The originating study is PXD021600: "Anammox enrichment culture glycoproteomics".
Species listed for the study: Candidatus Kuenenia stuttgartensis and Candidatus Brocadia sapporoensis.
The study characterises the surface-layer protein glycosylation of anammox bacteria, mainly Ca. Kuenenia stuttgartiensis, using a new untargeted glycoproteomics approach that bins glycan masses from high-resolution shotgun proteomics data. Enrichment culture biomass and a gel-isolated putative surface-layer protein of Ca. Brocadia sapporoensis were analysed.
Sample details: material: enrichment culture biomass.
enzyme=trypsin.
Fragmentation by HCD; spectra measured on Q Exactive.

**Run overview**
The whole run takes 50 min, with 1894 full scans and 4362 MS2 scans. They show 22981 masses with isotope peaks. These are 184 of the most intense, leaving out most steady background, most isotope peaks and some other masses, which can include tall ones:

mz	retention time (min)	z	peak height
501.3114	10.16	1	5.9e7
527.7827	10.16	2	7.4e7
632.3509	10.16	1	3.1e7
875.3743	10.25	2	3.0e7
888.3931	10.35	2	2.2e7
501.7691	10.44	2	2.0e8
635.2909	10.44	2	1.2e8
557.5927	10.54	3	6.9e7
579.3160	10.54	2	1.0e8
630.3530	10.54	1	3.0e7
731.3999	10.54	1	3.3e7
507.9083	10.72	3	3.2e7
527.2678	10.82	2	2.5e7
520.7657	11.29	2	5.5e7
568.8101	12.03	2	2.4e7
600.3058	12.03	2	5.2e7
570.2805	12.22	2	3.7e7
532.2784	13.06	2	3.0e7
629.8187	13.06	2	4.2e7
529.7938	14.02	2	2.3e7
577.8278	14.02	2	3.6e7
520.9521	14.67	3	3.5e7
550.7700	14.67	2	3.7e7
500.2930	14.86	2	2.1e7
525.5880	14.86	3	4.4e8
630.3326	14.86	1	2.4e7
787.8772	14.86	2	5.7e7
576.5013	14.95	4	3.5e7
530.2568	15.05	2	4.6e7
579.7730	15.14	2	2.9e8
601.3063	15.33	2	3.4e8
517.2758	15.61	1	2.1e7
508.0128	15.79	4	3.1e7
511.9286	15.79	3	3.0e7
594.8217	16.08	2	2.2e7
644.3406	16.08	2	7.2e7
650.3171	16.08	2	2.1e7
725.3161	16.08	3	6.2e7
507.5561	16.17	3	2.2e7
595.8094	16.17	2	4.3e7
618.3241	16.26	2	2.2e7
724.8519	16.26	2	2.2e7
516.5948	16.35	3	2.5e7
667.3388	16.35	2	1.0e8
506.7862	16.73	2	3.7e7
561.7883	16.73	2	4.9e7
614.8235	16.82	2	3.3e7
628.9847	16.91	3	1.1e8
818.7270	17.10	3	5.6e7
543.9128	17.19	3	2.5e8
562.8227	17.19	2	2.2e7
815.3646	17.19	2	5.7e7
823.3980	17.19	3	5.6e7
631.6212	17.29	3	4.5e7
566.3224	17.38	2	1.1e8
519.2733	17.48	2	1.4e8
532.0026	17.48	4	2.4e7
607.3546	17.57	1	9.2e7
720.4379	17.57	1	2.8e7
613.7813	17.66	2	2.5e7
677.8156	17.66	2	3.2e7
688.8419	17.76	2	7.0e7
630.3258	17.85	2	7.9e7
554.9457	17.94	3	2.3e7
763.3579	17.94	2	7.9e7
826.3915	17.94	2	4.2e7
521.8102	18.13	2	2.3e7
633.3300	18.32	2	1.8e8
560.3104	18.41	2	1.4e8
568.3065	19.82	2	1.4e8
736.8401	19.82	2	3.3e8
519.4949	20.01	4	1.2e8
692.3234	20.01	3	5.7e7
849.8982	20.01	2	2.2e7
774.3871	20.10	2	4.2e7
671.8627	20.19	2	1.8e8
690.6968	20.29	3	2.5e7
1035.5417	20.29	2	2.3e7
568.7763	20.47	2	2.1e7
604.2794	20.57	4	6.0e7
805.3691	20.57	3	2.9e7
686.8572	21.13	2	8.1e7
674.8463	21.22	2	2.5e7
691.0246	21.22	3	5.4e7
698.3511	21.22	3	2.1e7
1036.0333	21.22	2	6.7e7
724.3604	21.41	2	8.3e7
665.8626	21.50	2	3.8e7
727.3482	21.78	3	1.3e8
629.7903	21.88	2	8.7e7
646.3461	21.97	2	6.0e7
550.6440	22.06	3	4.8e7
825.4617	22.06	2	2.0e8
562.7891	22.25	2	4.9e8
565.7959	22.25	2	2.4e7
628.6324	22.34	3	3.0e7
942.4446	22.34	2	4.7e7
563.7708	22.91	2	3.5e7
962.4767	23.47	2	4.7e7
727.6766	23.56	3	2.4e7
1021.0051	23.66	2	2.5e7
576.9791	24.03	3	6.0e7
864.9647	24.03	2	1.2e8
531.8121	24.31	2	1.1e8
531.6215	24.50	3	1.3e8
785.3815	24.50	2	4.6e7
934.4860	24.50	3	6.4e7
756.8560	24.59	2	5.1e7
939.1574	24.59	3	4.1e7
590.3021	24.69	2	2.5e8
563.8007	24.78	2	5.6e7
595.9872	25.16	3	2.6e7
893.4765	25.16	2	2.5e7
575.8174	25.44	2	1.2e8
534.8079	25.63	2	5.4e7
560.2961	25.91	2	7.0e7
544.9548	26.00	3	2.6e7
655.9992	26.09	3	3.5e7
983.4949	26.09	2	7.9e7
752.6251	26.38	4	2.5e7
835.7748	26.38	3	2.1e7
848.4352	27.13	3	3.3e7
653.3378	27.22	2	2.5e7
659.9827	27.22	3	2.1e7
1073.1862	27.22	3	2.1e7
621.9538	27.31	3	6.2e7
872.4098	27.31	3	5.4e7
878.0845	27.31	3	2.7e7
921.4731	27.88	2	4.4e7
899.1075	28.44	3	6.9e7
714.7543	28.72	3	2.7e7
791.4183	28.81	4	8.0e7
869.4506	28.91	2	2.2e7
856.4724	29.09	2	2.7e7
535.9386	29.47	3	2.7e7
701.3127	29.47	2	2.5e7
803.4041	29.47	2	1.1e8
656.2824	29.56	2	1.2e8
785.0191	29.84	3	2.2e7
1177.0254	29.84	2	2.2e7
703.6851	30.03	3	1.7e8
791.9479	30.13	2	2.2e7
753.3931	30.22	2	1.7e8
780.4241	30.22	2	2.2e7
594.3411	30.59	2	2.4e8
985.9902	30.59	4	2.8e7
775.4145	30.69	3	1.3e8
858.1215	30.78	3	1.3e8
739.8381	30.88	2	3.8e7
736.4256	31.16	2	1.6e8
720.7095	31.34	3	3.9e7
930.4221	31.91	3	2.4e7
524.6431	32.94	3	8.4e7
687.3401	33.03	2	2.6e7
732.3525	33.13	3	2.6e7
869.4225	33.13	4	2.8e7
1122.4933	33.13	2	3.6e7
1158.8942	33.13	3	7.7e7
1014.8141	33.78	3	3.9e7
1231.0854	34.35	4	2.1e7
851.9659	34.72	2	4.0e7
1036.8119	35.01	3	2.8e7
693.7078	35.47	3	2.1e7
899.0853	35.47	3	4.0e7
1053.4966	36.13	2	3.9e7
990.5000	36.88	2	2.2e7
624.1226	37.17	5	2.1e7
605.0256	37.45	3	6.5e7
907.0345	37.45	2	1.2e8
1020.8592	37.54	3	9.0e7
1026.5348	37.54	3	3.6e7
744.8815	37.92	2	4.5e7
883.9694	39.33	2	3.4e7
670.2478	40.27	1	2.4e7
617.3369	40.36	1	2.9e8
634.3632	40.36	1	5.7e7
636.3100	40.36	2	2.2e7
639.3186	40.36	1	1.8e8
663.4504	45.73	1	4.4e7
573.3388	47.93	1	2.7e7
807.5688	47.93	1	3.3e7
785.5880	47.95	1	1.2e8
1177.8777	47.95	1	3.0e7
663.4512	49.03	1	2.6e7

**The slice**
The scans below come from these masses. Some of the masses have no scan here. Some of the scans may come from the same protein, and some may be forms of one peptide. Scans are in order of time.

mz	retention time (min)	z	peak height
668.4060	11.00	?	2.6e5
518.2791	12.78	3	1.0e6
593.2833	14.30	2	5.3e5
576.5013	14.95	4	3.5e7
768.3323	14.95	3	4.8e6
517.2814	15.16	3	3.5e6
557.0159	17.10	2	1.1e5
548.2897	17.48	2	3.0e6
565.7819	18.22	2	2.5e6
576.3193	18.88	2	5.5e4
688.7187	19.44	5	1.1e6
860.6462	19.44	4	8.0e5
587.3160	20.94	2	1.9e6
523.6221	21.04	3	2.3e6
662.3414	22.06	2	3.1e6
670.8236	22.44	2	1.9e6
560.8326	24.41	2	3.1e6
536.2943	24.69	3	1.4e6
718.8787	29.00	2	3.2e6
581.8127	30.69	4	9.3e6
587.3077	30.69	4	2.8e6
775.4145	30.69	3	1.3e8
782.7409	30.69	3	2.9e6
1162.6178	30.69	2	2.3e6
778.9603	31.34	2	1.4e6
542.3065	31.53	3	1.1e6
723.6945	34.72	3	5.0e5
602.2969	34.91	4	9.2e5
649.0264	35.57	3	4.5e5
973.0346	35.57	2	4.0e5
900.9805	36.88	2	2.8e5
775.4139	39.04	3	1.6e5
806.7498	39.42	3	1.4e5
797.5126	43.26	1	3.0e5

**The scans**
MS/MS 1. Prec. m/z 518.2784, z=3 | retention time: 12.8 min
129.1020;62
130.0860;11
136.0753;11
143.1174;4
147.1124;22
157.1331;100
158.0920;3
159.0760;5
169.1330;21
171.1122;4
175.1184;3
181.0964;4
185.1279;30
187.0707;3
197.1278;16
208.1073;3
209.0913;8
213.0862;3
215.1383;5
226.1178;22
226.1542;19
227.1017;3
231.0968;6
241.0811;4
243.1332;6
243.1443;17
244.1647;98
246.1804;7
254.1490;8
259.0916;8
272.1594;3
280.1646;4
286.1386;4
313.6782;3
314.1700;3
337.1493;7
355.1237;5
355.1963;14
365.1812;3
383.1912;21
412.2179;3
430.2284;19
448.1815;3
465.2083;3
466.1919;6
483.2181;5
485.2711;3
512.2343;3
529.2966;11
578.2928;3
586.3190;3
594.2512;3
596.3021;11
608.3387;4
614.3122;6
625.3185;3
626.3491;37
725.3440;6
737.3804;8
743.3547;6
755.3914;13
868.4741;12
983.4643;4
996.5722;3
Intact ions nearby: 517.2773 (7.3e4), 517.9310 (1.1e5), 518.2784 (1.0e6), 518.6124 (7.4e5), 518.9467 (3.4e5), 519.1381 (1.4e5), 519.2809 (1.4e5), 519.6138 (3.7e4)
Peptide call: ALEENKIEPVGEPK (prob. 0.99)
Peak annotations: a2 at 157.1331, y2 at 244.1647, y1-H2O at 129.1020, y6 at 626.3491, b2 at 185.1279, y1 at 147.1124, internal PV-CO at 169.1330, internal EPVG at 383.1912, y2-H2O at 226.1542, y4 at 430.2284, internal NK at 243.1443, internal PV at 197.1278, y3-H2O at 355.1963, y7 at 755.3914, y8 at 868.4741, y5 at 529.2966, y1-NH3 at 130.0860, internal PVG at 254.1490, y7-H2O at 737.3804, internal EP-H2O at 209.0913, internal EE at 259.0916, internal EE-CO at 231.0968, internal LE at 243.1332, internal LE-CO at 215.1383, internal GE-CO at 159.0760, internal EE-H2O at 241.0811, internal VGE at 286.1386, y6-H2O at 608.3387, y6++ at 313.6782, internal EP at 227.1017, internal ENKI at 485.2711, internal GE at 187.0707, y4-H2O at 412.2179, y9 at 996.5722, b3 at 314.1700

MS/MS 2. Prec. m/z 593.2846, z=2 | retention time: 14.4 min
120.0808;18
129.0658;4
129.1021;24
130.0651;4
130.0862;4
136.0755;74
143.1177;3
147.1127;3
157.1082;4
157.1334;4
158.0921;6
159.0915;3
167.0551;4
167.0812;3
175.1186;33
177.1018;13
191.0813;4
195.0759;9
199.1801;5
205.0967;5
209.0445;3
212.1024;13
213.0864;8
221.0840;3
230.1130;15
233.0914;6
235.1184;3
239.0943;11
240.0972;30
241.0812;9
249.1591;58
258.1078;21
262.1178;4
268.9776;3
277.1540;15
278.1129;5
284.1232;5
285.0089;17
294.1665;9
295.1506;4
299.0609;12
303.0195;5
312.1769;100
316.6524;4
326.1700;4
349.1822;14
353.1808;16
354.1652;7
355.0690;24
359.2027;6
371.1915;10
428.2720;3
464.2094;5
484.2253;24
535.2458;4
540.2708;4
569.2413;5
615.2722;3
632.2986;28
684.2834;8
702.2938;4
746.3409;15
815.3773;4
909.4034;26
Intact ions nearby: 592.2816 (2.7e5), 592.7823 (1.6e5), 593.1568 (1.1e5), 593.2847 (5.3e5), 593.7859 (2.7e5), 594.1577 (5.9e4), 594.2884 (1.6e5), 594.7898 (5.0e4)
Peptide call: YIYNPADSSR (prob. 0.90)
Peak annotations: immonium Y at 136.0755, a2 at 249.1591, y1 at 175.1186, y6 at 632.2986, y8 at 909.4034, b2 at 277.1540, y7 at 746.3409, y3 at 349.1822, y1-NH3 at 158.0921, y4 at 464.2094, internal PAD at 284.1232, y1-H2O at 157.1082, y5 at 535.2458, y6++ at 316.6524, y6-NH3 at 615.2722

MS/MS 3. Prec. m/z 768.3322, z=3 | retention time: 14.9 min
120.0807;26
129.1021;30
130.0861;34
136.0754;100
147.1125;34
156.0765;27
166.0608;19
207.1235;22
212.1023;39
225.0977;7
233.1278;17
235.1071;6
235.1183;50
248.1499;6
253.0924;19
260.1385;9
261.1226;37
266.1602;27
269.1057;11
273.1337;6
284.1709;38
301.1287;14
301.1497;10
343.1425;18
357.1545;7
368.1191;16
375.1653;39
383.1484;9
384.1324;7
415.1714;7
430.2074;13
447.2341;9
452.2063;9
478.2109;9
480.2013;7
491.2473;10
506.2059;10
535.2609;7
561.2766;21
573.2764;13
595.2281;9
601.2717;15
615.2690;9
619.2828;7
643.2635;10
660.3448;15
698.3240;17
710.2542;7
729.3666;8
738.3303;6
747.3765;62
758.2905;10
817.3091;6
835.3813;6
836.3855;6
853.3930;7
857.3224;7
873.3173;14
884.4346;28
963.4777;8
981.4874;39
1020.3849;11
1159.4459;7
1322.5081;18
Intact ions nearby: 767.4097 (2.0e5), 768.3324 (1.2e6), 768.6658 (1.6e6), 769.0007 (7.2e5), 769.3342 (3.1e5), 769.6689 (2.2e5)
Peptide call: YPNMHDDFSTNPHSVNYHK (prob. 0.99)
Peak annotations: immonium Y at 136.0754, y6 at 747.3765, internal PH at 235.1183, y8 at 981.4874, b3 at 375.1653, internal PN at 212.1023, y2 at 284.1709, b2 at 261.1226, y1-NH3 at 130.0861, y1 at 147.1125, y1-H2O at 129.1021, y7 at 884.4346, y2-H2O at 266.1602, immonium F at 120.0807, internal PH-CO at 207.1235, y4 at 561.2766, internal HD at 253.0924, b11 at 1322.5081, internal PNM at 343.1425, a2 at 233.1278, internal PHSVNY at 698.3240, internal HDD at 368.1191, y5 at 660.3448, internal YH at 301.1287, b7 at 873.3173, y3-NH3 at 430.2074, internal MH at 269.1057, b8 at 1020.3849, b6 at 758.2905, b5 at 643.2635, b4 at 506.2059, y8++ at 491.2473, internal SVN at 301.1497, y3 at 447.2341, a5 at 615.2690, internal PNMHD at 595.2281, internal NMH at 383.1484, a4 at 478.2109, y6-H2O at 729.3666, y8-H2O at 963.4777, internal PHSVN at 535.2609, internal PNMHDD at 710.2542, internal HS at 225.0977, internal PNMH at 480.2013, b3-H2O at 357.1545, internal NYH at 415.1714, internal MHD at 384.1324, internal YH-CO at 273.1337, internal FS at 235.1071

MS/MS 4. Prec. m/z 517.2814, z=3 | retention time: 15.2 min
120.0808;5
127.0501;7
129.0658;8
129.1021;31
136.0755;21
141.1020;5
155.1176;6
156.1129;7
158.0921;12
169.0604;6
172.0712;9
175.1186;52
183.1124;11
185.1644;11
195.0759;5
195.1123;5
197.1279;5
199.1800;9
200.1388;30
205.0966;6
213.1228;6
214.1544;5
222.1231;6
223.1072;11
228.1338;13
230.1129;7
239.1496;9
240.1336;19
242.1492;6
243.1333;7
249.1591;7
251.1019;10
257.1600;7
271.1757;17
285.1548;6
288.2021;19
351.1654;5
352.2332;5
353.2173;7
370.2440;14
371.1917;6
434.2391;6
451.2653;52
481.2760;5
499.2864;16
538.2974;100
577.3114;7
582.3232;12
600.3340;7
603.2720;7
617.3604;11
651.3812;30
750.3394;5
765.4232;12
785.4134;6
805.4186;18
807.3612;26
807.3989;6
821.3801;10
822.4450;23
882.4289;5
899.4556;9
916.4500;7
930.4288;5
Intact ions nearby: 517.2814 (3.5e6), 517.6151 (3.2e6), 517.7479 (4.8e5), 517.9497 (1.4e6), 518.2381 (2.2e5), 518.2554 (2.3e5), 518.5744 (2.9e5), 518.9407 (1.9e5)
Peptide call: KQLETQGNLSYLR (prob. 0.99)
Peak annotations: y4 at 538.2974, y1 at 175.1186, y3 at 451.2653, internal NL-CO at 200.1388, y5 at 651.3812, y7 at 822.4450, immonium Y at 136.0755, y2 at 288.2021, b2-NH3 at 240.1336, y7-NH3 at 805.4186, y2-NH3 at 271.1757, b4 at 499.2864, b3 at 370.2440, internal NL at 228.1338, y1-NH3 at 158.0921, y6 at 765.4232, b5-H2O at 582.3232, internal SY-CO at 223.1072, internal SY at 251.1019, b2-H2O at 239.1496, b8 at 899.4556, internal GN at 172.0712, b5 at 600.3340, internal LE at 243.1333, b3-NH3 at 353.2173, b2 at 257.1600, internal TQ at 230.1129, internal QL at 242.1492, b7 at 785.4134, internal GNL at 285.1548, internal QLE at 371.1917, y3-NH3 at 434.2391, b3-H2O at 352.2332, b4-H2O at 481.2760, b2-H2O++ at 120.0808, b8-NH3 at 882.4289, internal QL-CO at 214.1544

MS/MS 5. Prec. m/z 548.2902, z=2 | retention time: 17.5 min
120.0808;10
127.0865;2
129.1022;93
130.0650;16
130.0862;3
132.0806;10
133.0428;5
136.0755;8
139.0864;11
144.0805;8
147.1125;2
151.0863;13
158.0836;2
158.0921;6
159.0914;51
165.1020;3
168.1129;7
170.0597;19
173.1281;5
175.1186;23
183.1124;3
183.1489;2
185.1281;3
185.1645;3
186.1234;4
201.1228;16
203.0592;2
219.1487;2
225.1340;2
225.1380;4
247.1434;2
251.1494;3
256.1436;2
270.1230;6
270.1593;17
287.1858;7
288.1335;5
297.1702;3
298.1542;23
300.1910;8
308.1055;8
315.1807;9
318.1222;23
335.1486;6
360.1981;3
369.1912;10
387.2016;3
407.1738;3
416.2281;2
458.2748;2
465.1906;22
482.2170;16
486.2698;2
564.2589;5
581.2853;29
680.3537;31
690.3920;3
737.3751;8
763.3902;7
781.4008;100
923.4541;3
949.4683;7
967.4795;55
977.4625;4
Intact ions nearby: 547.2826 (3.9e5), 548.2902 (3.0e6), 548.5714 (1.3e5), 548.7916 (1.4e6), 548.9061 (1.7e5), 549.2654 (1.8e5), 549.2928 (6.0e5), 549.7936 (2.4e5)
Peptide call: KWTVVFC[+57.0215]R (prob. 0.99)
Peak annotations: y6 at 781.4008, y7 at 967.4795, immonium W at 159.0914, y5 at 680.3537, y4 at 581.2853, y1 at 175.1186, y2-NH3 at 318.1222, b2-NH3 at 298.1542, y3-NH3 at 465.1906, internal TV at 201.1228, y3 at 482.2170, immonium F at 120.0808, internal WTV-H2O at 369.1912, b2 at 315.1807, internal TVV at 300.1910, internal FC[+57.0215] at 308.1055, y7-H2O at 949.4683, a2 at 287.1858, y6-H2O at 763.3902, y1-NH3 at 158.0921, internal WT-H2O at 270.1230, y2 at 335.1486, internal WT at 288.1335, internal TV-CO at 173.1281, y4-NH3 at 564.2589, immonium C(cam) at 133.0428, b2-H2O at 297.1702, internal WTV at 387.2016, internal VFC[+57.0215] at 407.1738, internal TV-H2O at 183.1124, internal VF-CO at 219.1487, b3 at 416.2281, internal WTVV at 486.2698, internal VF at 247.1434

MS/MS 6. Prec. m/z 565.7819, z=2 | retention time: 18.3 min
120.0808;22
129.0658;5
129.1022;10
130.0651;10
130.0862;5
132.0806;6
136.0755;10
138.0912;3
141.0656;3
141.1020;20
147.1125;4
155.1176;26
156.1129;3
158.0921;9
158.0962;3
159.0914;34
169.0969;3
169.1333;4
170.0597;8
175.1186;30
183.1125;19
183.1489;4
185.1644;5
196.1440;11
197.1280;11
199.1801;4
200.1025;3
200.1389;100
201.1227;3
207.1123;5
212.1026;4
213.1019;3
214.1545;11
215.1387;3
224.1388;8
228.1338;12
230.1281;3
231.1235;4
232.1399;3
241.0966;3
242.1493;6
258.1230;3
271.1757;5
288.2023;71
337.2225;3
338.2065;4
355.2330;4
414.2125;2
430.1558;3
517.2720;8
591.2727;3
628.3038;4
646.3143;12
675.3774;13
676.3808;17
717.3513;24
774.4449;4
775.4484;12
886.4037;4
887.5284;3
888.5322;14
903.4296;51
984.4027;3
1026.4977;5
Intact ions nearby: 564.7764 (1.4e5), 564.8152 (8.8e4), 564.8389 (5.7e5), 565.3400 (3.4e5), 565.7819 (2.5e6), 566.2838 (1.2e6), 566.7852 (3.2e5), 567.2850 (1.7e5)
Peptide call: NIWAENDLR (prob. 0.99)
Peak annotations: a2 at 200.1389, y2 at 288.2023, y7 at 903.4296, immonium W at 159.0914, y1 at 175.1186, y6 at 717.3513, b2 at 228.1338, y5 at 646.3143, y1-NH3 at 158.0921, y4 at 517.2720, y2-NH3 at 271.1757, y7-NH3 at 886.4037, y5-H2O at 628.3038, internal WA at 258.1230, internal AEND at 430.1558, internal WA-CO at 230.1281, b3 at 414.2125

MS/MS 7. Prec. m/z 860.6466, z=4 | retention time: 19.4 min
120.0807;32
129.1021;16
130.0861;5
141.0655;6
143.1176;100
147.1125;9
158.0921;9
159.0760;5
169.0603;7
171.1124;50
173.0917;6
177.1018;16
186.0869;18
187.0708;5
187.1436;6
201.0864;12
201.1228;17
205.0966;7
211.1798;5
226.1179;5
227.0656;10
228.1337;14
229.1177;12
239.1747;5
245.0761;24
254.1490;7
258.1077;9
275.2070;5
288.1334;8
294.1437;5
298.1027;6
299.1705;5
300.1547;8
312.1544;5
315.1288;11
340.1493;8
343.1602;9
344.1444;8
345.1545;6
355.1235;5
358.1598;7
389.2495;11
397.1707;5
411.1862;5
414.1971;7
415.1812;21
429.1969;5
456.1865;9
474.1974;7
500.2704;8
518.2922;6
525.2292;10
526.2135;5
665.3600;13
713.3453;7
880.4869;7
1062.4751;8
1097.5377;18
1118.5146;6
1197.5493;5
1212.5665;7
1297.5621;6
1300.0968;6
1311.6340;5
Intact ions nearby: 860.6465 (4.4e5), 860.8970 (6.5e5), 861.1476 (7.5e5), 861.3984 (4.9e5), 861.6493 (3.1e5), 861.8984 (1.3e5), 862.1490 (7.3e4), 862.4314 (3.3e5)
Peptide call: AVEDLNAEGFGTLTSQDHQDVDGC[+57.0215]SKFENKK (prob. 0.99)
Peak annotations: a2 at 143.1176, b2 at 171.1124, immonium F at 120.0807, internal ED at 245.0761, b4 at 415.1812, internal NA at 186.0869, y9 at 1097.5377, internal VE-CO at 201.1228, internal GF-CO at 177.1018, y1-H2O at 129.1021, internal LN at 228.1337, y5 at 665.3600, internal AE at 201.0864, internal VE at 229.1177, internal NAE at 315.1288, y3 at 389.2495, internal ED-H2O at 227.0656, internal NA-CO at 158.0921, internal DLN at 343.1602, y1 at 147.1125, internal AEG at 258.1077, internal EDL-H2O at 340.1493, b3 at 300.1547, internal VED at 344.1444, y10 at 1212.5665, internal DLNA at 414.1971, y7 at 880.4869, internal GF at 205.0966, b7 at 713.3453, internal EG-H2O at 169.0603, internal EDL at 358.1598, y4 at 518.2922, internal GT-H2O at 141.0655, y19++ at 1118.5146, internal AE-CO at 173.0917, internal LNA at 299.1705, internal EG at 187.0708, y21++ at 1197.5493, b4-H2O at 397.1707, y1-NH3 at 130.0861, internal GT at 159.0760, y11 at 1311.6340, y2 at 275.2070

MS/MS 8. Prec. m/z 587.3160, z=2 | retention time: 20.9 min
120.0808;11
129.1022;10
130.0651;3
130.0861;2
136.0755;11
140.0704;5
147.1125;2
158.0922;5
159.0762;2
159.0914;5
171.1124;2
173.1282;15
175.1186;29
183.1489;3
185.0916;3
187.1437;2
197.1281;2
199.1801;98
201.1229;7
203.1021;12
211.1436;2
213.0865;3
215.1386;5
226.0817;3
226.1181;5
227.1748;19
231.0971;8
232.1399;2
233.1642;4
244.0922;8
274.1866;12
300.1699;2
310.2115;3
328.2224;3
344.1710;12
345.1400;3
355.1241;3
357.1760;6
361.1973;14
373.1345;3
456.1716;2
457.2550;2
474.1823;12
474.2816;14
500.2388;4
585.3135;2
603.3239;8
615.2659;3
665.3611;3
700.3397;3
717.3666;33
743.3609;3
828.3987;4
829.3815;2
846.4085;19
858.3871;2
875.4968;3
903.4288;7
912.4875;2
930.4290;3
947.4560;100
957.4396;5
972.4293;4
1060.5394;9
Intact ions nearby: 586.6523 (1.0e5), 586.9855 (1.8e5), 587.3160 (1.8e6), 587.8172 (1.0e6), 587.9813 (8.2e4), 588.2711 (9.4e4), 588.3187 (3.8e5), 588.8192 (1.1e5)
Peptide call: LITENEIWR (prob. 0.99)
Peak annotations: y7 at 947.4560, a2 at 199.1801, y5 at 717.3666, y1 at 175.1186, y6 at 846.4085, b2 at 227.1748, y2 at 361.1973, y3 at 474.2816, internal TE-CO at 203.1021, y2-NH3 at 344.1710, internal TENE at 474.1823, y8 at 1060.5394, y4 at 603.3239, internal EN at 244.0922, internal TE at 231.0971, internal NEI at 357.1760, internal IT at 215.1386, y1-NH3 at 158.0922, immonium W at 159.0914, y6-H2O at 828.3987, internal EN-H2O at 226.0817, b3-H2O at 310.2115, b3 at 328.2224, internal ENE at 373.1345, internal ENE-H2O at 355.1241, internal TEN at 345.1400, internal TE-H2O at 213.0865, y7-NH3 at 930.4290, internal IT-H2O at 197.1281, internal IW at 300.1699, internal IT-CO at 187.1437, y4-H2O at 585.3135, y3-NH3 at 457.2550, y6-NH3 at 829.3815

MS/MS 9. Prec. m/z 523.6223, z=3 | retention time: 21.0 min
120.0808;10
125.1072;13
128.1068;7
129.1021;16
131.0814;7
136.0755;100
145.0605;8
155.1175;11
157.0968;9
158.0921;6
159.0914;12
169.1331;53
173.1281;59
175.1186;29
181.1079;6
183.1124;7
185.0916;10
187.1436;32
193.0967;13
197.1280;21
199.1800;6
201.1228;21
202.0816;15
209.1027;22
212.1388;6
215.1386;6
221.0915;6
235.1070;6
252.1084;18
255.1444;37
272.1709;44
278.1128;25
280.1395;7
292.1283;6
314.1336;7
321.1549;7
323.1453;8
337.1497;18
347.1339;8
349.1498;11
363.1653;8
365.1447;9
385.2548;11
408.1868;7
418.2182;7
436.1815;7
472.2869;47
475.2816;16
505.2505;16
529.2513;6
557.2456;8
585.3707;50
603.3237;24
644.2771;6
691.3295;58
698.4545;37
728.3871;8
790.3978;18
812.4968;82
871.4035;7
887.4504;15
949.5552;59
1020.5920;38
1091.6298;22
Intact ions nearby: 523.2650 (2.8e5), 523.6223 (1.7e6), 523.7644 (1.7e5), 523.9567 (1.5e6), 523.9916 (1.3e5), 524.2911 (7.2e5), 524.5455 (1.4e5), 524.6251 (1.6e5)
Peptide call: LSGGYAAHNLLSLPR (prob. 0.99)
Peak annotations: immonium Y at 136.0755, y7 at 812.4968, a2 at 173.1281, y8 at 949.5552, y5 at 585.3707, y4 at 472.2869, y2 at 272.1709, y9 at 1020.5920, y6 at 698.4545, y2-NH3 at 255.1444, y1 at 175.1186, internal GGY at 278.1128, y10 at 1091.6298, internal AH at 209.1027, b2 at 201.1228, internal HN at 252.1084, y8++ at 475.2816, internal SGG at 202.0816, internal GY-CO at 193.0967, internal GGYA at 349.1498, y3 at 385.2548, internal SGGY at 365.1447, internal SG at 145.0605, internal GYAA at 363.1653, internal AHN at 323.1453, y14++ at 728.3871, b2-H2O at 183.1124, internal AAH at 280.1395, b9 at 871.4035, internal AH-CO at 181.1079, y1-NH3 at 158.0921, internal GYA at 292.1283, internal YA at 235.1070, internal GY at 221.0915

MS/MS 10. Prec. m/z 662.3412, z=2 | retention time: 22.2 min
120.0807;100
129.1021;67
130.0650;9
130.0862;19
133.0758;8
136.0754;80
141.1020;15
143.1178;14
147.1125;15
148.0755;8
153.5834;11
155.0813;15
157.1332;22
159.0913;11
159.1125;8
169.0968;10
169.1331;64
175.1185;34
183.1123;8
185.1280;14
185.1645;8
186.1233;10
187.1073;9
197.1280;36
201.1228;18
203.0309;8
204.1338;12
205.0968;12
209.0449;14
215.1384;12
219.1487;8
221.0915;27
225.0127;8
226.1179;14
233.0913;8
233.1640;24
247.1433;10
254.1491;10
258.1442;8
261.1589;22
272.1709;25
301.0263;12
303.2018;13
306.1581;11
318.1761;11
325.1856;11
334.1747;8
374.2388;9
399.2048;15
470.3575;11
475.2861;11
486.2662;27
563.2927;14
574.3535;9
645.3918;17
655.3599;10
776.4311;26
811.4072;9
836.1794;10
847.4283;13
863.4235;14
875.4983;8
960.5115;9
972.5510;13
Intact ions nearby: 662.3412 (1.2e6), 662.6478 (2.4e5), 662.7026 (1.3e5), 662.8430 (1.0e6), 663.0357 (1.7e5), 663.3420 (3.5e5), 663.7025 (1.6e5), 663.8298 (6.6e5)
Peptide call: YGMPVMAVTAVGK (prob. 0.99)
Peak annotations: immonium Y at 136.0754, y1-H2O at 129.1021, b2 at 221.0915, y8 at 776.4311, y1-NH3 at 130.0862, y7 at 645.3918, internal PVMA at 399.2048, y1 at 147.1125, y10 at 972.5510, y3 at 303.2018, y2 at 204.1338, y5 at 475.2861, y2-H2O at 186.1233, y2-NH3 at 187.1073, y6 at 574.3535, y4 at 374.2388, y9 at 875.4983

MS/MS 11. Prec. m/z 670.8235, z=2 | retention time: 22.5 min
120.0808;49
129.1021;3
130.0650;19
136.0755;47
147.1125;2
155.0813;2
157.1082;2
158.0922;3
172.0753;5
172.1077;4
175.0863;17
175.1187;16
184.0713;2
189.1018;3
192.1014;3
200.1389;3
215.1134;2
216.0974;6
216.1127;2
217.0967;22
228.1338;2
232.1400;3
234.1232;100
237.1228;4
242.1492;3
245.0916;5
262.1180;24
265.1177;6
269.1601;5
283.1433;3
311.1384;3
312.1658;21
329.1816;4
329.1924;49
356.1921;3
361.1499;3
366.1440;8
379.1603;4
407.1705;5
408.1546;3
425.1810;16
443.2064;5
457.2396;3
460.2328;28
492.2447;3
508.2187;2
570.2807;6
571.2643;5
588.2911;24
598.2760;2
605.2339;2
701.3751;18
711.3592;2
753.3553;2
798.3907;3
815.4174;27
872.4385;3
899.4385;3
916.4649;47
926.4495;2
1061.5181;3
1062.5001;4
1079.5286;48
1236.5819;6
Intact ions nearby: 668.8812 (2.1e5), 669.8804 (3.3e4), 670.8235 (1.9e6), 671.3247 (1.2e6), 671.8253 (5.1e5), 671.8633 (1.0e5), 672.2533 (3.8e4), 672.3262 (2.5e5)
Peptide call: NFYTNLQMPGR (prob. 0.99)
Peak annotations: a2 at 234.1232, immonium F at 120.0808, y3 at 329.1924, y9 at 1079.5286, y8 at 916.4649, immonium Y at 136.0755, y4 at 460.2328, y7 at 815.4174, y5 at 588.2911, b2 at 262.1180, y3-NH3 at 312.1658, y6 at 701.3751, y1 at 175.1187, b3 at 425.1810, internal TN at 216.0974, internal YT at 265.1177, b3-H2O at 407.1705, y5-NH3 at 571.2643, b2-NH3 at 245.0916, y4-NH3 at 443.2064, internal YT-CO at 237.1228, y9-NH3 at 1062.5001, internal TNL at 329.1816, internal YTN at 379.1603, y2 at 232.1400, b3-NH3 at 408.1546, internal FY-CO at 283.1433, internal LQ at 242.1492, y9-H2O at 1061.5181, internal YTN-H2O at 361.1499, y7-NH3 at 798.3907, internal NL-CO at 200.1389, internal FY at 311.1384, y8-NH3 at 899.4385, internal TNLQ at 457.2396, internal NLQ at 356.1921, internal YTNL at 492.2447, y1-NH3 at 158.0922, internal PG at 155.0813, b6 at 753.3553, b4-H2O at 508.2187, internal NL at 228.1338, y2-NH3 at 215.1134, y1-H2O at 157.1082

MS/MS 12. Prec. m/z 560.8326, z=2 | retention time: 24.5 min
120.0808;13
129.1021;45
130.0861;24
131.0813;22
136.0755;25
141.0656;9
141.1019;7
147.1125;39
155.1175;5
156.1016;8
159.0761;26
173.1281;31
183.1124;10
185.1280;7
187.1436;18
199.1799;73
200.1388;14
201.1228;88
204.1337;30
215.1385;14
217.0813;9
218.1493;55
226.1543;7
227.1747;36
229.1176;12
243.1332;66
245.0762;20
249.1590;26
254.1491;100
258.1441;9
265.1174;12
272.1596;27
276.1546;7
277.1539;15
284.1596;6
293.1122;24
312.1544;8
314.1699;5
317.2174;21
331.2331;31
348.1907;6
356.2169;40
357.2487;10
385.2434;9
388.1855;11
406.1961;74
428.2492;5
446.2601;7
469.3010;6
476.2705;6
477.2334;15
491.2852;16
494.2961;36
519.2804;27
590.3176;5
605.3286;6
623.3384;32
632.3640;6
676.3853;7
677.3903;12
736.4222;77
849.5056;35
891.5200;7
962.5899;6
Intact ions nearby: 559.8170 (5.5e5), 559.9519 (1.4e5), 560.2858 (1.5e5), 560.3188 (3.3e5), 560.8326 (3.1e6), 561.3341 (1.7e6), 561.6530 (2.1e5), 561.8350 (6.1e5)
Peptide call: ASLIIEYIAK (prob. 0.99)
Peak annotations: b3-H2O at 254.1491, y2-NH3 at 201.1228, y6 at 736.4222, internal IEY at 406.1961, internal LI-CO at 199.1799, internal IE at 243.1332, y2 at 218.1493, y1-H2O at 129.1021, internal IIE at 356.2169, y1 at 147.1125, y4 at 494.2961, internal LI at 227.1747, y7 at 849.5056, y5 at 623.3384, y3 at 331.2331, internal IIEY at 519.2804, b3 at 272.1596, internal YI-CO at 249.1590, b2 at 159.0761, immonium Y at 136.0755, y1-NH3 at 130.0861, internal EY at 293.1122, a2 at 131.0813, internal YI at 277.1539, internal EYIA at 477.2334, y2-H2O at 200.1388, internal IE-CO at 215.1385, internal EY-CO at 265.1174, internal IEY-H2O at 388.1855, a4 at 357.2487, b2-H2O at 141.0656, b4 at 385.2434, internal IA at 185.1280, internal YIA at 348.1907, internal LIIE at 469.3010, y8 at 962.5899, y5-H2O at 605.3286

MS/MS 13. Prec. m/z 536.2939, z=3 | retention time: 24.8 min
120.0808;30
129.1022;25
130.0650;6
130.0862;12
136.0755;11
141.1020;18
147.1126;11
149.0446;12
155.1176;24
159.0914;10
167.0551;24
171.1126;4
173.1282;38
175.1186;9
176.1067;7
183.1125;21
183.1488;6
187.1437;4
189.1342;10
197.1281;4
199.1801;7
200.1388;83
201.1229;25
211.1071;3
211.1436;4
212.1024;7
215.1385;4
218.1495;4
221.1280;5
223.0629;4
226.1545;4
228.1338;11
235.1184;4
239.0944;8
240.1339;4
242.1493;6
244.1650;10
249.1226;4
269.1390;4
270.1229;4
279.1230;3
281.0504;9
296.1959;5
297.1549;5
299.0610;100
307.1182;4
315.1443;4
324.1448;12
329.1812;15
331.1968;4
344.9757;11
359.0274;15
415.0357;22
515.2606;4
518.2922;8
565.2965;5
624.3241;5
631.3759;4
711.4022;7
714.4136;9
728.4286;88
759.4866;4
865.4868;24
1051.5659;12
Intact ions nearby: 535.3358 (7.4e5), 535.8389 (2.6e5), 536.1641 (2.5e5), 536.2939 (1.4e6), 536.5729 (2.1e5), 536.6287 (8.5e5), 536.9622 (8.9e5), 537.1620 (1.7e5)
Peptide call: NISIQWHPLSLE[+14.0157]R (prob. 0.70); NISIQWHPLSLER[+14.0157] (prob. 0.20)
The doubt is over which residue is modified.
Peak annotations, assuming the first: y6 at 728.4286, a2 at 200.1388, y7 at 865.4868, internal SIQ at 329.1812, y8 at 1051.5659, b2 at 228.1338, immonium W at 159.0914, y1 at 175.1186, y4 at 518.2922, y6-NH3 at 711.4022, b3-H2O at 297.1549, internal SIQW at 515.2606, y5 at 631.3759, b2-NH3 at 211.1071

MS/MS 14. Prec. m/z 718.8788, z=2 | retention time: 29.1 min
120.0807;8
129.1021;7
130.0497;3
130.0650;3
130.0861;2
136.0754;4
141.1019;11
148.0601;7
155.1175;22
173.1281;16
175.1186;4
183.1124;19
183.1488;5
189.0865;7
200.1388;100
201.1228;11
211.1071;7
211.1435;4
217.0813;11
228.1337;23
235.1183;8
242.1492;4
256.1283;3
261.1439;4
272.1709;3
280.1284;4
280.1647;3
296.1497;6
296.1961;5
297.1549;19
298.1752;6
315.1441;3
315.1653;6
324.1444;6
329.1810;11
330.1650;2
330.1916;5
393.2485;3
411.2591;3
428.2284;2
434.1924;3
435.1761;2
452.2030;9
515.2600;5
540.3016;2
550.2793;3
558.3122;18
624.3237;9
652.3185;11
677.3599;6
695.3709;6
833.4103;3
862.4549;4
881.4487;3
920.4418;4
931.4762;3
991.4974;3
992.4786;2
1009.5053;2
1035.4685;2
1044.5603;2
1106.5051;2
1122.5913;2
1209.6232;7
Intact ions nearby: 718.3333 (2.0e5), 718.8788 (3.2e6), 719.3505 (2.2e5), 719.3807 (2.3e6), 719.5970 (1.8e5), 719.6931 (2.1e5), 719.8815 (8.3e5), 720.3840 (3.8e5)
Peptide call: NISIQWHPLSLE (prob. 0.99)
Peak annotations: a2 at 200.1388, b2 at 228.1337, internal IS-H2O at 183.1124, b3-H2O at 297.1549, y5 at 558.3122, internal IS-CO at 173.1281, internal SIQ at 329.1810, internal IS at 201.1228, internal QWH at 452.2030, internal HP at 235.1183, y10 at 1209.6232, b2-NH3 at 211.1071, y1 at 148.0601, y6 at 695.3709, internal PLS at 298.1752, b3 at 315.1653, internal WH-CO at 296.1497, y6-H2O at 677.3599, internal WH at 324.1444, internal SIQW at 515.2600, internal PL-CO at 183.1488, internal PL at 211.1435, internal IQ at 242.1492, y2 at 261.1439, internal PLSL at 411.2591, y7 at 881.4487, internal QW at 315.1441, internal PLS-H2O at 280.1647, y8-H2O at 991.4974, y1-H2O at 130.0497, y8 at 1009.5053, y3-H2O at 330.1650, y8-NH3 at 992.4786, y5-H2O at 540.3016, y9 at 1122.5913, internal IQW at 428.2284

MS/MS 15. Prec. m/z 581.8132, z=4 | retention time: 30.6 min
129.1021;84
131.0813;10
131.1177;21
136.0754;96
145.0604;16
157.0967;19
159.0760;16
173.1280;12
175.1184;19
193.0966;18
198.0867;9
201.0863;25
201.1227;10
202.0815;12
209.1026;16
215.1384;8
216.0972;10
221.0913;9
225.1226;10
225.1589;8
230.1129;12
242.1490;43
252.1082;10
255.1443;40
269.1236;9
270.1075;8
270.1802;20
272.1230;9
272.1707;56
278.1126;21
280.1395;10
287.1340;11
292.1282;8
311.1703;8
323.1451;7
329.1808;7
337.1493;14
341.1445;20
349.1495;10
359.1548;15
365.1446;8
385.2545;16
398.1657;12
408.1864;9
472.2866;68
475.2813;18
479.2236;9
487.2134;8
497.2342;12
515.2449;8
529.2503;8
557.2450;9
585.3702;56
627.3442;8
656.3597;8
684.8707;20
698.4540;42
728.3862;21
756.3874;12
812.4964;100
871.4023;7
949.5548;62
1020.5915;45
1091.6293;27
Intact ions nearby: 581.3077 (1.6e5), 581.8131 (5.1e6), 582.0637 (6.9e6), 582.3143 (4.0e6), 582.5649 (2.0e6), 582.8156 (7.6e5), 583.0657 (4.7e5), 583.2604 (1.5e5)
Relative to scan 9, the neutral mass is about 755.38 Da heavier. Recurring here: that scan's y5, y6, y7, y8, y8++, y9, y10 and y14++.
Peptide call: GVIQSAAELSGGYAAHNLLSLPR (prob. 0.99)
Peak annotations: y7 at 812.4964, immonium Y at 136.0754, a2 at 129.1021, y4 at 472.2866, y8 at 949.5548, y2 at 272.1707, y5 at 585.3702, y9 at 1020.5915, internal IQ at 242.1490, y6 at 698.4540, y2-NH3 at 255.1443, y10 at 1091.6293, internal AE at 201.0863, internal GGY at 278.1126, y14++ at 728.3862, b3 at 270.1802, y13++ at 684.8707, b2 at 157.0967, y1 at 175.1184, internal GY-CO at 193.0966, y8++ at 475.2813, y3 at 385.2545, internal SA at 159.0760, internal SG at 145.0604, internal AH at 209.1026, internal SAAE at 359.1548, internal SGG at 202.0815, internal SAA at 230.1129, b8 at 756.3874, internal LS-CO at 173.1280, internal QSA at 287.1340, internal QS at 216.0972, internal SA-CO at 131.0813, internal HN at 252.1082, internal GGYA at 349.1495, internal AAH at 280.1395, internal LS at 201.1227, internal QSA-H2O at 269.1236, internal GY at 221.0913, internal AAE at 272.1230, internal QS-H2O at 198.0867, internal SGGY at 365.1446, internal GYA at 292.1282, b7 at 627.3442, y12++ at 656.3597, internal IQS-H2O at 311.1703, internal IQS at 329.1808, internal AHN at 323.1451

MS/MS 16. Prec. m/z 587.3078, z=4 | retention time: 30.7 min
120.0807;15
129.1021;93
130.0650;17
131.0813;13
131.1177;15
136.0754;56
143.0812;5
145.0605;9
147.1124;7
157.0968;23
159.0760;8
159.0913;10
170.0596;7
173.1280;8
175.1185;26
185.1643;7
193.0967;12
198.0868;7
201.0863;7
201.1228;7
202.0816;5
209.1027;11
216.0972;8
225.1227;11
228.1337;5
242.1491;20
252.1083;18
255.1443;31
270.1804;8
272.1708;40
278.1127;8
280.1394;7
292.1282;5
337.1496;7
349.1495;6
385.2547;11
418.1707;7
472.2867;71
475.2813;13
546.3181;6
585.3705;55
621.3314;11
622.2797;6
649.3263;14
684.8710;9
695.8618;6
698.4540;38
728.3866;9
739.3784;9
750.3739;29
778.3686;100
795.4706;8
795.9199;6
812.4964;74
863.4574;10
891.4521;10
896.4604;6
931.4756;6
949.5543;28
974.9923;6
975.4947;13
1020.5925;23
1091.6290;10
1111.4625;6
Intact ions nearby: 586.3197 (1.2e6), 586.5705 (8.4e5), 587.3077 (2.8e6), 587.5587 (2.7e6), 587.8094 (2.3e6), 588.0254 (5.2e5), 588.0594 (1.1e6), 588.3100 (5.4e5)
Relative to scan 15, this peptide measures about 21.98 Da heavier. Shared peaks include scan 15's y6, y7, y8, y8++, y9, y10, y13++ and y14++. Moved by the same mass: that scan's b8 to 778.3686.
Peptide call: GVIQSAAELSGGYAAHNLLSLPR + a sodium ion in place of a proton (+21.982 Da) (site open) (prob. 0.90)
Peak annotations: b8 at 778.3686, a2 at 129.1021, y7 at 812.4964, y4 at 472.2867, immonium Y at 136.0754, y5 at 585.3705, y2 at 272.1708, y6 at 698.4540, y2-NH3 at 255.1443, a8 at 750.3739, y8 at 949.5543, y1 at 175.1185, y9 at 1020.5925, b2 at 157.0968, internal IQ at 242.1491, internal HN at 252.1083, y19++ M+1 at 975.4947, internal SA-CO at 131.0813, y8++ at 475.2813, internal AH at 209.1027, y3 at 385.2547, a9 at 863.4574, y10 at 1091.6290, b9 at 891.4521, y13++ at 684.8710, y14++ at 728.3866, internal SG at 145.0605, internal GGY at 278.1127, y7-NH3 at 795.4706, internal QS at 216.0972, b3 at 270.1804, internal SA at 159.0760, internal LS-CO at 173.1280, internal QS-H2O at 198.0868, internal LS at 201.1228, internal AAH at 280.1394, y18++ at 931.4756, y10++ at 546.3181, y19++ at 974.9923, internal GGYA at 349.1495, y4-NH3++ at 228.1337, internal SGG at 202.0816, internal AA at 143.0812, internal GYA at 292.1282

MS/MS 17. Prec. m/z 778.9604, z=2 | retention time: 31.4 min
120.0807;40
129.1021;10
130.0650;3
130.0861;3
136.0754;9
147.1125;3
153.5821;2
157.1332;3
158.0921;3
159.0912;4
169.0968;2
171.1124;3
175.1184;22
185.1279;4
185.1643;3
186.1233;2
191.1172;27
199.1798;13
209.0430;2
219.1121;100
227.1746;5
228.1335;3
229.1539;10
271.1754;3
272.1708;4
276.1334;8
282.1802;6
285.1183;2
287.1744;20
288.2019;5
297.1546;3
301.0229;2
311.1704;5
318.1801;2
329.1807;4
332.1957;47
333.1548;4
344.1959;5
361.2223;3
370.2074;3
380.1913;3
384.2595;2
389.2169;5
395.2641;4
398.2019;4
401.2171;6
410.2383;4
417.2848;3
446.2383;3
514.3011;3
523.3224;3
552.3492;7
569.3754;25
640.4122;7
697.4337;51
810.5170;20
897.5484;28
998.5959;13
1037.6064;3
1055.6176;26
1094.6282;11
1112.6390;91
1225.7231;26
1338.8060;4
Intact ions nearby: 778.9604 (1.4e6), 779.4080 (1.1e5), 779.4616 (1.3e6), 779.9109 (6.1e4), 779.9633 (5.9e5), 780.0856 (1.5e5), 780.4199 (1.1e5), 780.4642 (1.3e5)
Peptide call: FALLGGTSIGAPALLR (prob. 0.99)
Peak annotations: b2 at 219.1121, y12 at 1112.6390, y7 at 697.4337, b3 at 332.1957, immonium F at 120.0807, y9 at 897.5484, a2 at 191.1172, y11 at 1055.6176, y13 at 1225.7231, y5 at 569.3754, y1 at 175.1184, y8 at 810.5170, y10 at 998.5959, internal LL-CO at 199.1798, y12-H2O at 1094.6282, y5-NH3 at 552.3492, y6 at 640.4122, internal PAL at 282.1802, y2 at 288.2019, internal LL at 227.1746, y14 at 1338.8060, internal AL at 185.1279, internal LGGT at 329.1807, internal PALL at 395.2641, y2-NH3 at 271.1754, y11-H2O at 1037.6064, y1-NH3 at 158.0921, internal LG at 171.1124, internal AL-CO at 157.1332, internal LGG at 228.1335, internal GAPA at 297.1546, internal AP at 169.0968, y3-NH3 at 384.2595

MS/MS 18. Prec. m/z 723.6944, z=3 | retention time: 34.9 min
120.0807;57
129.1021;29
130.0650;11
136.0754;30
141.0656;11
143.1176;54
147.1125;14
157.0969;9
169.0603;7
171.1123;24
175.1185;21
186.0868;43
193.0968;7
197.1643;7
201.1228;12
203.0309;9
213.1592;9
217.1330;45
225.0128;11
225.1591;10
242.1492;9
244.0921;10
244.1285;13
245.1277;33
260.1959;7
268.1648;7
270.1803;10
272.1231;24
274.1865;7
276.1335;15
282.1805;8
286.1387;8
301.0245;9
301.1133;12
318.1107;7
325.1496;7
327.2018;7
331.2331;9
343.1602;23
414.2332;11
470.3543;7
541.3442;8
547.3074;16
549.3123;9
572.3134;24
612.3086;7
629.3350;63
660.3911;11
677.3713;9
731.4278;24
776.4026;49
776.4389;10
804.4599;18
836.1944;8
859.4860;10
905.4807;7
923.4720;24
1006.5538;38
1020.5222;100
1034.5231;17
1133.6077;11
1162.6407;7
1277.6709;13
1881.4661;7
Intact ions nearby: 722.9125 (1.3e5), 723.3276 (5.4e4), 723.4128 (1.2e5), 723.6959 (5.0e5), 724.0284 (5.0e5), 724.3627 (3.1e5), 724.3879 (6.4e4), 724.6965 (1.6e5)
Peptide call: ANMGEGTYIVLPFFGPSNVR (prob. 0.90)
Peak annotations: y9 at 1020.5222, y6 at 629.3350, immonium F at 120.0807, y7 at 776.4026, b2 at 186.0868, immonium Y at 136.0754, y8 at 923.4720, y5 at 572.3134, y1 at 175.1185, y10 at 1133.6077, internal GEG at 244.0921, y2 at 274.1865, b2-NH3 at 169.0603, y6-NH3 at 612.3086, internal MGE at 318.1107

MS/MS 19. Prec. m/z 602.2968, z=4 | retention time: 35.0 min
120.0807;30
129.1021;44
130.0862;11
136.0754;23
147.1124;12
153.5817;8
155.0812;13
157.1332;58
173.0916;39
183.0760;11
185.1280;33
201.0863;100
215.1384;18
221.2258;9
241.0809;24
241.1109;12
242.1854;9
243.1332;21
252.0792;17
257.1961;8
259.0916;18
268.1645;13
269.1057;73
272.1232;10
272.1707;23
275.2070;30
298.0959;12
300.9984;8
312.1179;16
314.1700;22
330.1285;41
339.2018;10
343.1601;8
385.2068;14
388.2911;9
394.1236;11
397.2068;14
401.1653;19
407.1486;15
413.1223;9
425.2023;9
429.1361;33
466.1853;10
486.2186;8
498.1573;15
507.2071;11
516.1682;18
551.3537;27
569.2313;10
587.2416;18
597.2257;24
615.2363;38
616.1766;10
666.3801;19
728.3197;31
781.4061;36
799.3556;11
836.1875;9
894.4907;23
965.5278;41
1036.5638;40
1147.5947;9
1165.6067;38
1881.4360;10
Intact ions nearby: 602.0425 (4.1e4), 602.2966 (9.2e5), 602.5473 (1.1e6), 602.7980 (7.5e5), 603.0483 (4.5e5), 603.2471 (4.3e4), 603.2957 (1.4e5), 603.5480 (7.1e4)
Peptide call: MHC[+57.0215]SVLAEEAIEAAIDDYLKK (prob. 0.99)
Peak annotations: internal AE at 201.0863, b2 at 269.1057, internal LA-CO at 157.1332, y1-H2O at 129.1021, y8 at 965.5278, internal AEE at 330.1285, y9 at 1036.5638, internal AE-CO at 173.0916, b5 at 615.2363, y10 at 1165.6067, y6 at 781.4061, internal LA at 185.1280, b3 at 429.1361, b6 at 728.3197, y2 at 275.2070, y4 at 551.3537, b5-H2O at 597.2257, internal EE-H2O at 241.0809, y7 at 894.4907, immonium Y at 136.0754, internal LAE at 314.1700, internal IE at 243.1332, internal AEEA at 401.1653, y5 at 666.3801, internal EE at 259.0916, b4 at 516.1682, internal IE-CO at 215.1384, a5 at 587.2416, internal AEE-H2O at 312.1179, b4-H2O at 498.1573, internal AIEA at 385.2068, a2 at 241.1109, internal HC[+57.0215] at 298.0959, y1 at 147.1124, b7 at 799.3556, internal DDY at 394.1236, internal IDDY at 507.2071, internal AE-H2O at 183.0760, y1-NH3 at 130.0862, internal EAA at 272.1232, internal LK at 242.1854, y3 at 388.2911, y10-H2O at 1147.5947, y2-H2O at 257.1961

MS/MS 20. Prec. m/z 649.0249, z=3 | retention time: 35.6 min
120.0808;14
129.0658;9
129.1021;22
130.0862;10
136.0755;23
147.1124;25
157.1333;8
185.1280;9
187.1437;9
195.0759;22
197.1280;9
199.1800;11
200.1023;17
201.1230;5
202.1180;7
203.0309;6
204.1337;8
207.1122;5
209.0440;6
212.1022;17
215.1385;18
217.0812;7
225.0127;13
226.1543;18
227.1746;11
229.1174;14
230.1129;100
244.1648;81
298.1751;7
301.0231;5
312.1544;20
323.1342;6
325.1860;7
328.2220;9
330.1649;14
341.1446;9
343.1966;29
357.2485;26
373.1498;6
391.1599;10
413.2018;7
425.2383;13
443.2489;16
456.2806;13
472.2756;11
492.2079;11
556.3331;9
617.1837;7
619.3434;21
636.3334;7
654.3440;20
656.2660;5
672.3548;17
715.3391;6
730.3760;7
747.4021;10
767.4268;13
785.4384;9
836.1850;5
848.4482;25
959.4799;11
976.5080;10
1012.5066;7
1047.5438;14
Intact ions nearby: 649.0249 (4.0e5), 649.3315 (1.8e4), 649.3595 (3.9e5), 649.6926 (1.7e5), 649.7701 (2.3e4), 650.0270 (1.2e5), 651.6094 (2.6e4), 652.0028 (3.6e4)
Peptide call: TQILDTLLAQTQFDLPK (prob. 0.99)
Peak annotations: b2 at 230.1129, y2 at 244.1648, b3 at 343.1966, y3 at 357.2485, y7 at 848.4482, y1 at 147.1124, y1-H2O at 129.1021, y5 at 619.3434, internal LDT-H2O at 312.1544, b6-H2O at 654.3440, y2-H2O at 226.1543, internal TL at 215.1385, b6 at 672.3548, b2-H2O at 212.1022, internal AQ at 200.1023, internal ILDT at 443.2489, internal LD at 229.1174, y9 at 1047.5438, internal LDT at 330.1649, immonium F at 120.0808, b4 at 456.2806, b7-H2O at 767.4268, y4 at 472.2756, y8-NH3 at 959.4799, internal IL at 227.1746, internal IL-CO at 199.1800, internal TQFD at 492.2079, y8 at 976.5080, y6 at 747.4021, y1-NH3 at 130.0862, internal QFD at 391.1599, internal LA at 185.1280, internal TL-H2O at 197.1280, internal TL-CO at 187.1437, internal TLL at 328.2220, b7 at 785.4384, internal LA-CO at 157.1333, y6-NH3 at 730.3760, internal DT at 217.0812, a2 at 202.1180, b3-H2O at 325.1860, internal LD-CO at 201.1230

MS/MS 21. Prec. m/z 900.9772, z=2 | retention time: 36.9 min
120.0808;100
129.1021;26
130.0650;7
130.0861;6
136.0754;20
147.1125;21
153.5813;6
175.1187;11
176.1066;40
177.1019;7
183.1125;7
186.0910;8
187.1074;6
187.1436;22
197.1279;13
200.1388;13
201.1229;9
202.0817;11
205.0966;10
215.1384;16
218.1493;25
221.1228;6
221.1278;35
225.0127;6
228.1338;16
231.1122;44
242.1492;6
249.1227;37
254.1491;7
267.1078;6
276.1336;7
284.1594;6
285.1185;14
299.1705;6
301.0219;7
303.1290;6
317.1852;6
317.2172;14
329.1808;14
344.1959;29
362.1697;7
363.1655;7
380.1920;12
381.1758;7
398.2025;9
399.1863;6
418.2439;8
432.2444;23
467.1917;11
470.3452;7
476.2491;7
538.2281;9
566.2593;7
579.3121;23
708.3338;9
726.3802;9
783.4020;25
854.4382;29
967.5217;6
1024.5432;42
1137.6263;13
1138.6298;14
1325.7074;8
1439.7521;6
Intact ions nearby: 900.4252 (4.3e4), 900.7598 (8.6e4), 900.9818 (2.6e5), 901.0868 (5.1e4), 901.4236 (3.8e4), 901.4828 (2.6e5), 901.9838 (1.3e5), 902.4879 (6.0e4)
Peptide call: FTINSTLGLAGFFDVAK (prob. 0.99)
Peak annotations: immonium F at 120.0808, b2-H2O at 231.1122, y10 at 1024.5432, b2 at 249.1227, a2 at 221.1278, y8 at 854.4382, b3-H2O at 344.1959, y1-H2O at 129.1021, y2 at 218.1493, y7 at 783.4020, y4 at 432.2444, y5 at 579.3121, internal TI-CO at 187.1436, y1 at 147.1125, internal TI at 215.1384, internal IN at 228.1338, internal TIN at 329.1808, y3 at 317.2172, internal NST-H2O at 285.1185, y11 M+1 at 1138.6298, y11 at 1137.6263, y2-H2O at 200.1388, internal TI-H2O at 197.1279, internal NS at 202.0817, internal GFFD at 467.1917, internal GF at 205.0966, y2-NH3 at 201.1229, y6 at 726.3802, y13 at 1325.7074, b4 at 476.2491, internal GF-CO at 177.1019, internal AGF at 276.1336, internal FDV at 362.1697, internal NST at 303.1290, internal GLAG at 299.1705, y1-NH3 at 130.0861, internal GLA at 242.1492, y14 at 1439.7521, y9 at 967.5217

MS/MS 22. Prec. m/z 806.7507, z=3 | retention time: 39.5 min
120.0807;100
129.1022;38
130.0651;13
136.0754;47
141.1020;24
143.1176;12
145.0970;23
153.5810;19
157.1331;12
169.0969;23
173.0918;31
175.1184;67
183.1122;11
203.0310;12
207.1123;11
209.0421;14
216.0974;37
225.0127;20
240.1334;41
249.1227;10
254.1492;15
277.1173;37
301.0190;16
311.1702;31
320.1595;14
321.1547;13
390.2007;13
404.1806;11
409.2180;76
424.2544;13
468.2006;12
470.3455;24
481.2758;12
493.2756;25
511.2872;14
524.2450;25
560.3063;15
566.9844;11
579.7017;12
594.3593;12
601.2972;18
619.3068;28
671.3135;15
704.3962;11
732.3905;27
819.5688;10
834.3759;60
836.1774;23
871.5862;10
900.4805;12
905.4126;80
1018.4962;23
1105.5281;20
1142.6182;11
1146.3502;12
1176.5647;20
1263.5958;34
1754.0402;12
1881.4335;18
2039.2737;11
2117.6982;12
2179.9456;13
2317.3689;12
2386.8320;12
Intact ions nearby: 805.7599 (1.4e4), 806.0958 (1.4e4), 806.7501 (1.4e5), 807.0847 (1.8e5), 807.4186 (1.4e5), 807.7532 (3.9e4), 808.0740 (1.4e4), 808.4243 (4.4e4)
Peptide call: TAFELGIPAAALSASLAYFDAYR (prob. 0.99)
Peak annotations: immonium F at 120.0807, y7 at 905.4126, y3 at 409.2180, y1 at 175.1184, y6 at 834.3759, immonium Y at 136.0754, internal PAA at 240.1334, internal FE at 277.1173, y11 at 1263.5958, internal PAAA at 311.1702, b2 at 173.0918, b6 at 619.3068, b7 at 732.3905, y4 at 524.2450, internal PA-CO at 141.1020, a2 at 145.0970, internal PA at 169.0969, y8 at 1018.4962, y9 at 1105.5281, y10 at 1176.5647, b6-H2O at 601.2972, y5 at 671.3135, b3 at 320.1595, internal PAAALS at 511.2872, y2-NH3 at 321.1547, internal FEL at 390.2007, internal PAAAL at 424.2544, b9 at 900.4805, a7 at 704.3962, internal FE-CO at 249.1227

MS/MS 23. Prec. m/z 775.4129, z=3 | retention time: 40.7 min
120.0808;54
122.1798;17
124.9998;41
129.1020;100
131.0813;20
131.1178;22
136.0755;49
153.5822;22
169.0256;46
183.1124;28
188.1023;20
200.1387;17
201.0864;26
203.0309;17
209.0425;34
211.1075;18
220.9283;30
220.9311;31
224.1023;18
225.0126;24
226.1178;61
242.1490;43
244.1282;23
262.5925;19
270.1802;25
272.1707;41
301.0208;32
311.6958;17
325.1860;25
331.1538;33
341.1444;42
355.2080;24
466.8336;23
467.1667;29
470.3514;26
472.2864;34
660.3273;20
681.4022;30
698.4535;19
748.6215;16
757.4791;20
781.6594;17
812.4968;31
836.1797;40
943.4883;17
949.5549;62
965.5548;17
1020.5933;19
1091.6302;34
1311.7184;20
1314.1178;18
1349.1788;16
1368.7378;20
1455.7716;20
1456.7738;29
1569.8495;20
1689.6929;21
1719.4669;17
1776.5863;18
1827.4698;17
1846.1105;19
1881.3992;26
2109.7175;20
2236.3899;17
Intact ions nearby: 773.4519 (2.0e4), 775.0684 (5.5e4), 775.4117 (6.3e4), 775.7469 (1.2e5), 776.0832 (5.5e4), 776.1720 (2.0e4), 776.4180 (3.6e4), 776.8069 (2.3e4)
Same neutral mass as scan 15, at another charge, but 10 min later. Shared peaks include scan 15's b3, y2, y4, y6, y7, y8, y9 and y10.
Peptide call: GVIQSAAELSGGYAAHNLLSLPR (prob. 0.99)
Peak annotations: a2 at 129.1020, y8 at 949.5549, immonium Y at 136.0755, y2 at 272.1707, y10 at 1091.6302, y4 at 472.2864, y7 at 812.4968, y14 M+1 at 1456.7738, b3 at 270.1802, y14 at 1455.7716, y12 at 1311.7184, y13 at 1368.7378, y6 at 698.4535, y9 at 1020.5933

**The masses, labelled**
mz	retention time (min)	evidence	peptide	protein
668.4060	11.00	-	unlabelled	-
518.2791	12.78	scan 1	ALEENKIEPVGEPK	tig
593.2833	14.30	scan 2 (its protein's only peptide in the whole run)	YIYNPADSSR	Lipoprotein (Q1Q4H4) (rests on one peptide)
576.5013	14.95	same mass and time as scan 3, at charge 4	YPNMHDDFSTNPHSVNYHK	nrxC
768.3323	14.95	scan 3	YPNMHDDFSTNPHSVNYHK	nrxC
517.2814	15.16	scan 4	KQLETQGNLSYLR	tig
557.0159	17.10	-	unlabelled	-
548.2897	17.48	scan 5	KWTVVFC[+57.0215]R	nrxC
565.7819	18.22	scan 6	NIWAENDLR	tig
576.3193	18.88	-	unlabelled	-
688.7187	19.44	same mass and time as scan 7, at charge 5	AVEDLNAEGFGTLTSQDHQDVDGC[+57.0215]SKFENKK	nrxC
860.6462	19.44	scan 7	AVEDLNAEGFGTLTSQDHQDVDGC[+57.0215]SKFENKK	nrxC
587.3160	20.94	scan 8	LITENEIWR	qcrB
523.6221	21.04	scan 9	LSGGYAAHNLLSLPR	nrxC
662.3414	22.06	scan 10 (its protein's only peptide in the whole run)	YGMPVMAVTAVGK	fba (rests on one peptide)
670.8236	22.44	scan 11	NFYTNLQMPGR	vacJ
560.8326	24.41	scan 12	ASLIIEYIAK	tig
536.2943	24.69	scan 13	NISIQWHPLSLE[+14.0157]R (site uncertain)	nrxC
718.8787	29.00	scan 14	NISIQWHPLSLE	nrxC
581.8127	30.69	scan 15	GVIQSAAELSGGYAAHNLLSLPR	nrxC
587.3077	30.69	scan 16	GVIQSAAELSGGYAAHNLLSLPR with a sodium ion in place of a proton (+21.982 Da); the site is not settled	nrxC
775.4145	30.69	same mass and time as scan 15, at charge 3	GVIQSAAELSGGYAAHNLLSLPR	nrxC
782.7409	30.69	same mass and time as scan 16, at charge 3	GVIQSAAELSGGYAAHNLLSLPR and a sodium ion in place of a proton (+21.982 Da), position not fixed by the fragments	nrxC
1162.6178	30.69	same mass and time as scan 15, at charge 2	GVIQSAAELSGGYAAHNLLSLPR	nrxC
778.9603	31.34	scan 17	FALLGGTSIGAPALLR	qcrB
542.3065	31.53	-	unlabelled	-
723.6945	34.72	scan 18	ANMGEGTYIVLPFFGPSNVR	vacJ
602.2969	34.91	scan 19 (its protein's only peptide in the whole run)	MHC[+57.0215]SVLAEEAIEAAIDDYLKK	nifU (rests on one peptide)
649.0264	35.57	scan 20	TQILDTLLAQTQFDLPK	tig
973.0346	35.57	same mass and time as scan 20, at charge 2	TQILDTLLAQTQFDLPK	tig
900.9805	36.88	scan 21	FTINSTLGLAGFFDVAK	vacJ
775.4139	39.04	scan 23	GVIQSAAELSGGYAAHNLLSLPR	nrxC
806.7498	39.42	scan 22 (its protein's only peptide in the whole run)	TAFELGIPAAALSASLAYFDAYR	gnd (rests on one peptide)
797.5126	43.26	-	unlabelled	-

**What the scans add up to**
- Scans 1, 4, 6, 12 and 20: 5 peptides of Trigger factor (tig, Q1PW16, Kuenenia stuttgartiensis). These scans cover residues 78-91, 285-310, 359-368 and 399-411 of its 435 residues.
- Scans 3, 5, 7, 9, 13, 14, 15, 16 and 23: 7 peptides of Nitrite oxidoreductase subunit C (nrxC, Q1PZD4, Kuenenia stuttgartiensis). These scans cover residues 188-229, 232-269 and 306-318 of its 322 residues.
- Scans 8 and 17: 2 peptides of Putative cytochrome b6 (qcrB, Q1Q5P0, Kuenenia stuttgartiensis). These scans cover residues 10-18 and 207-222 of its 256 residues.
- Scans 11, 18 and 21: 3 peptides of Putative VacJ lipoprotein (vacJ, Q1Q2A2, Kuenenia stuttgartiensis). These scans cover residues 179-189, 209-225 and 244-263 of its 338 residues.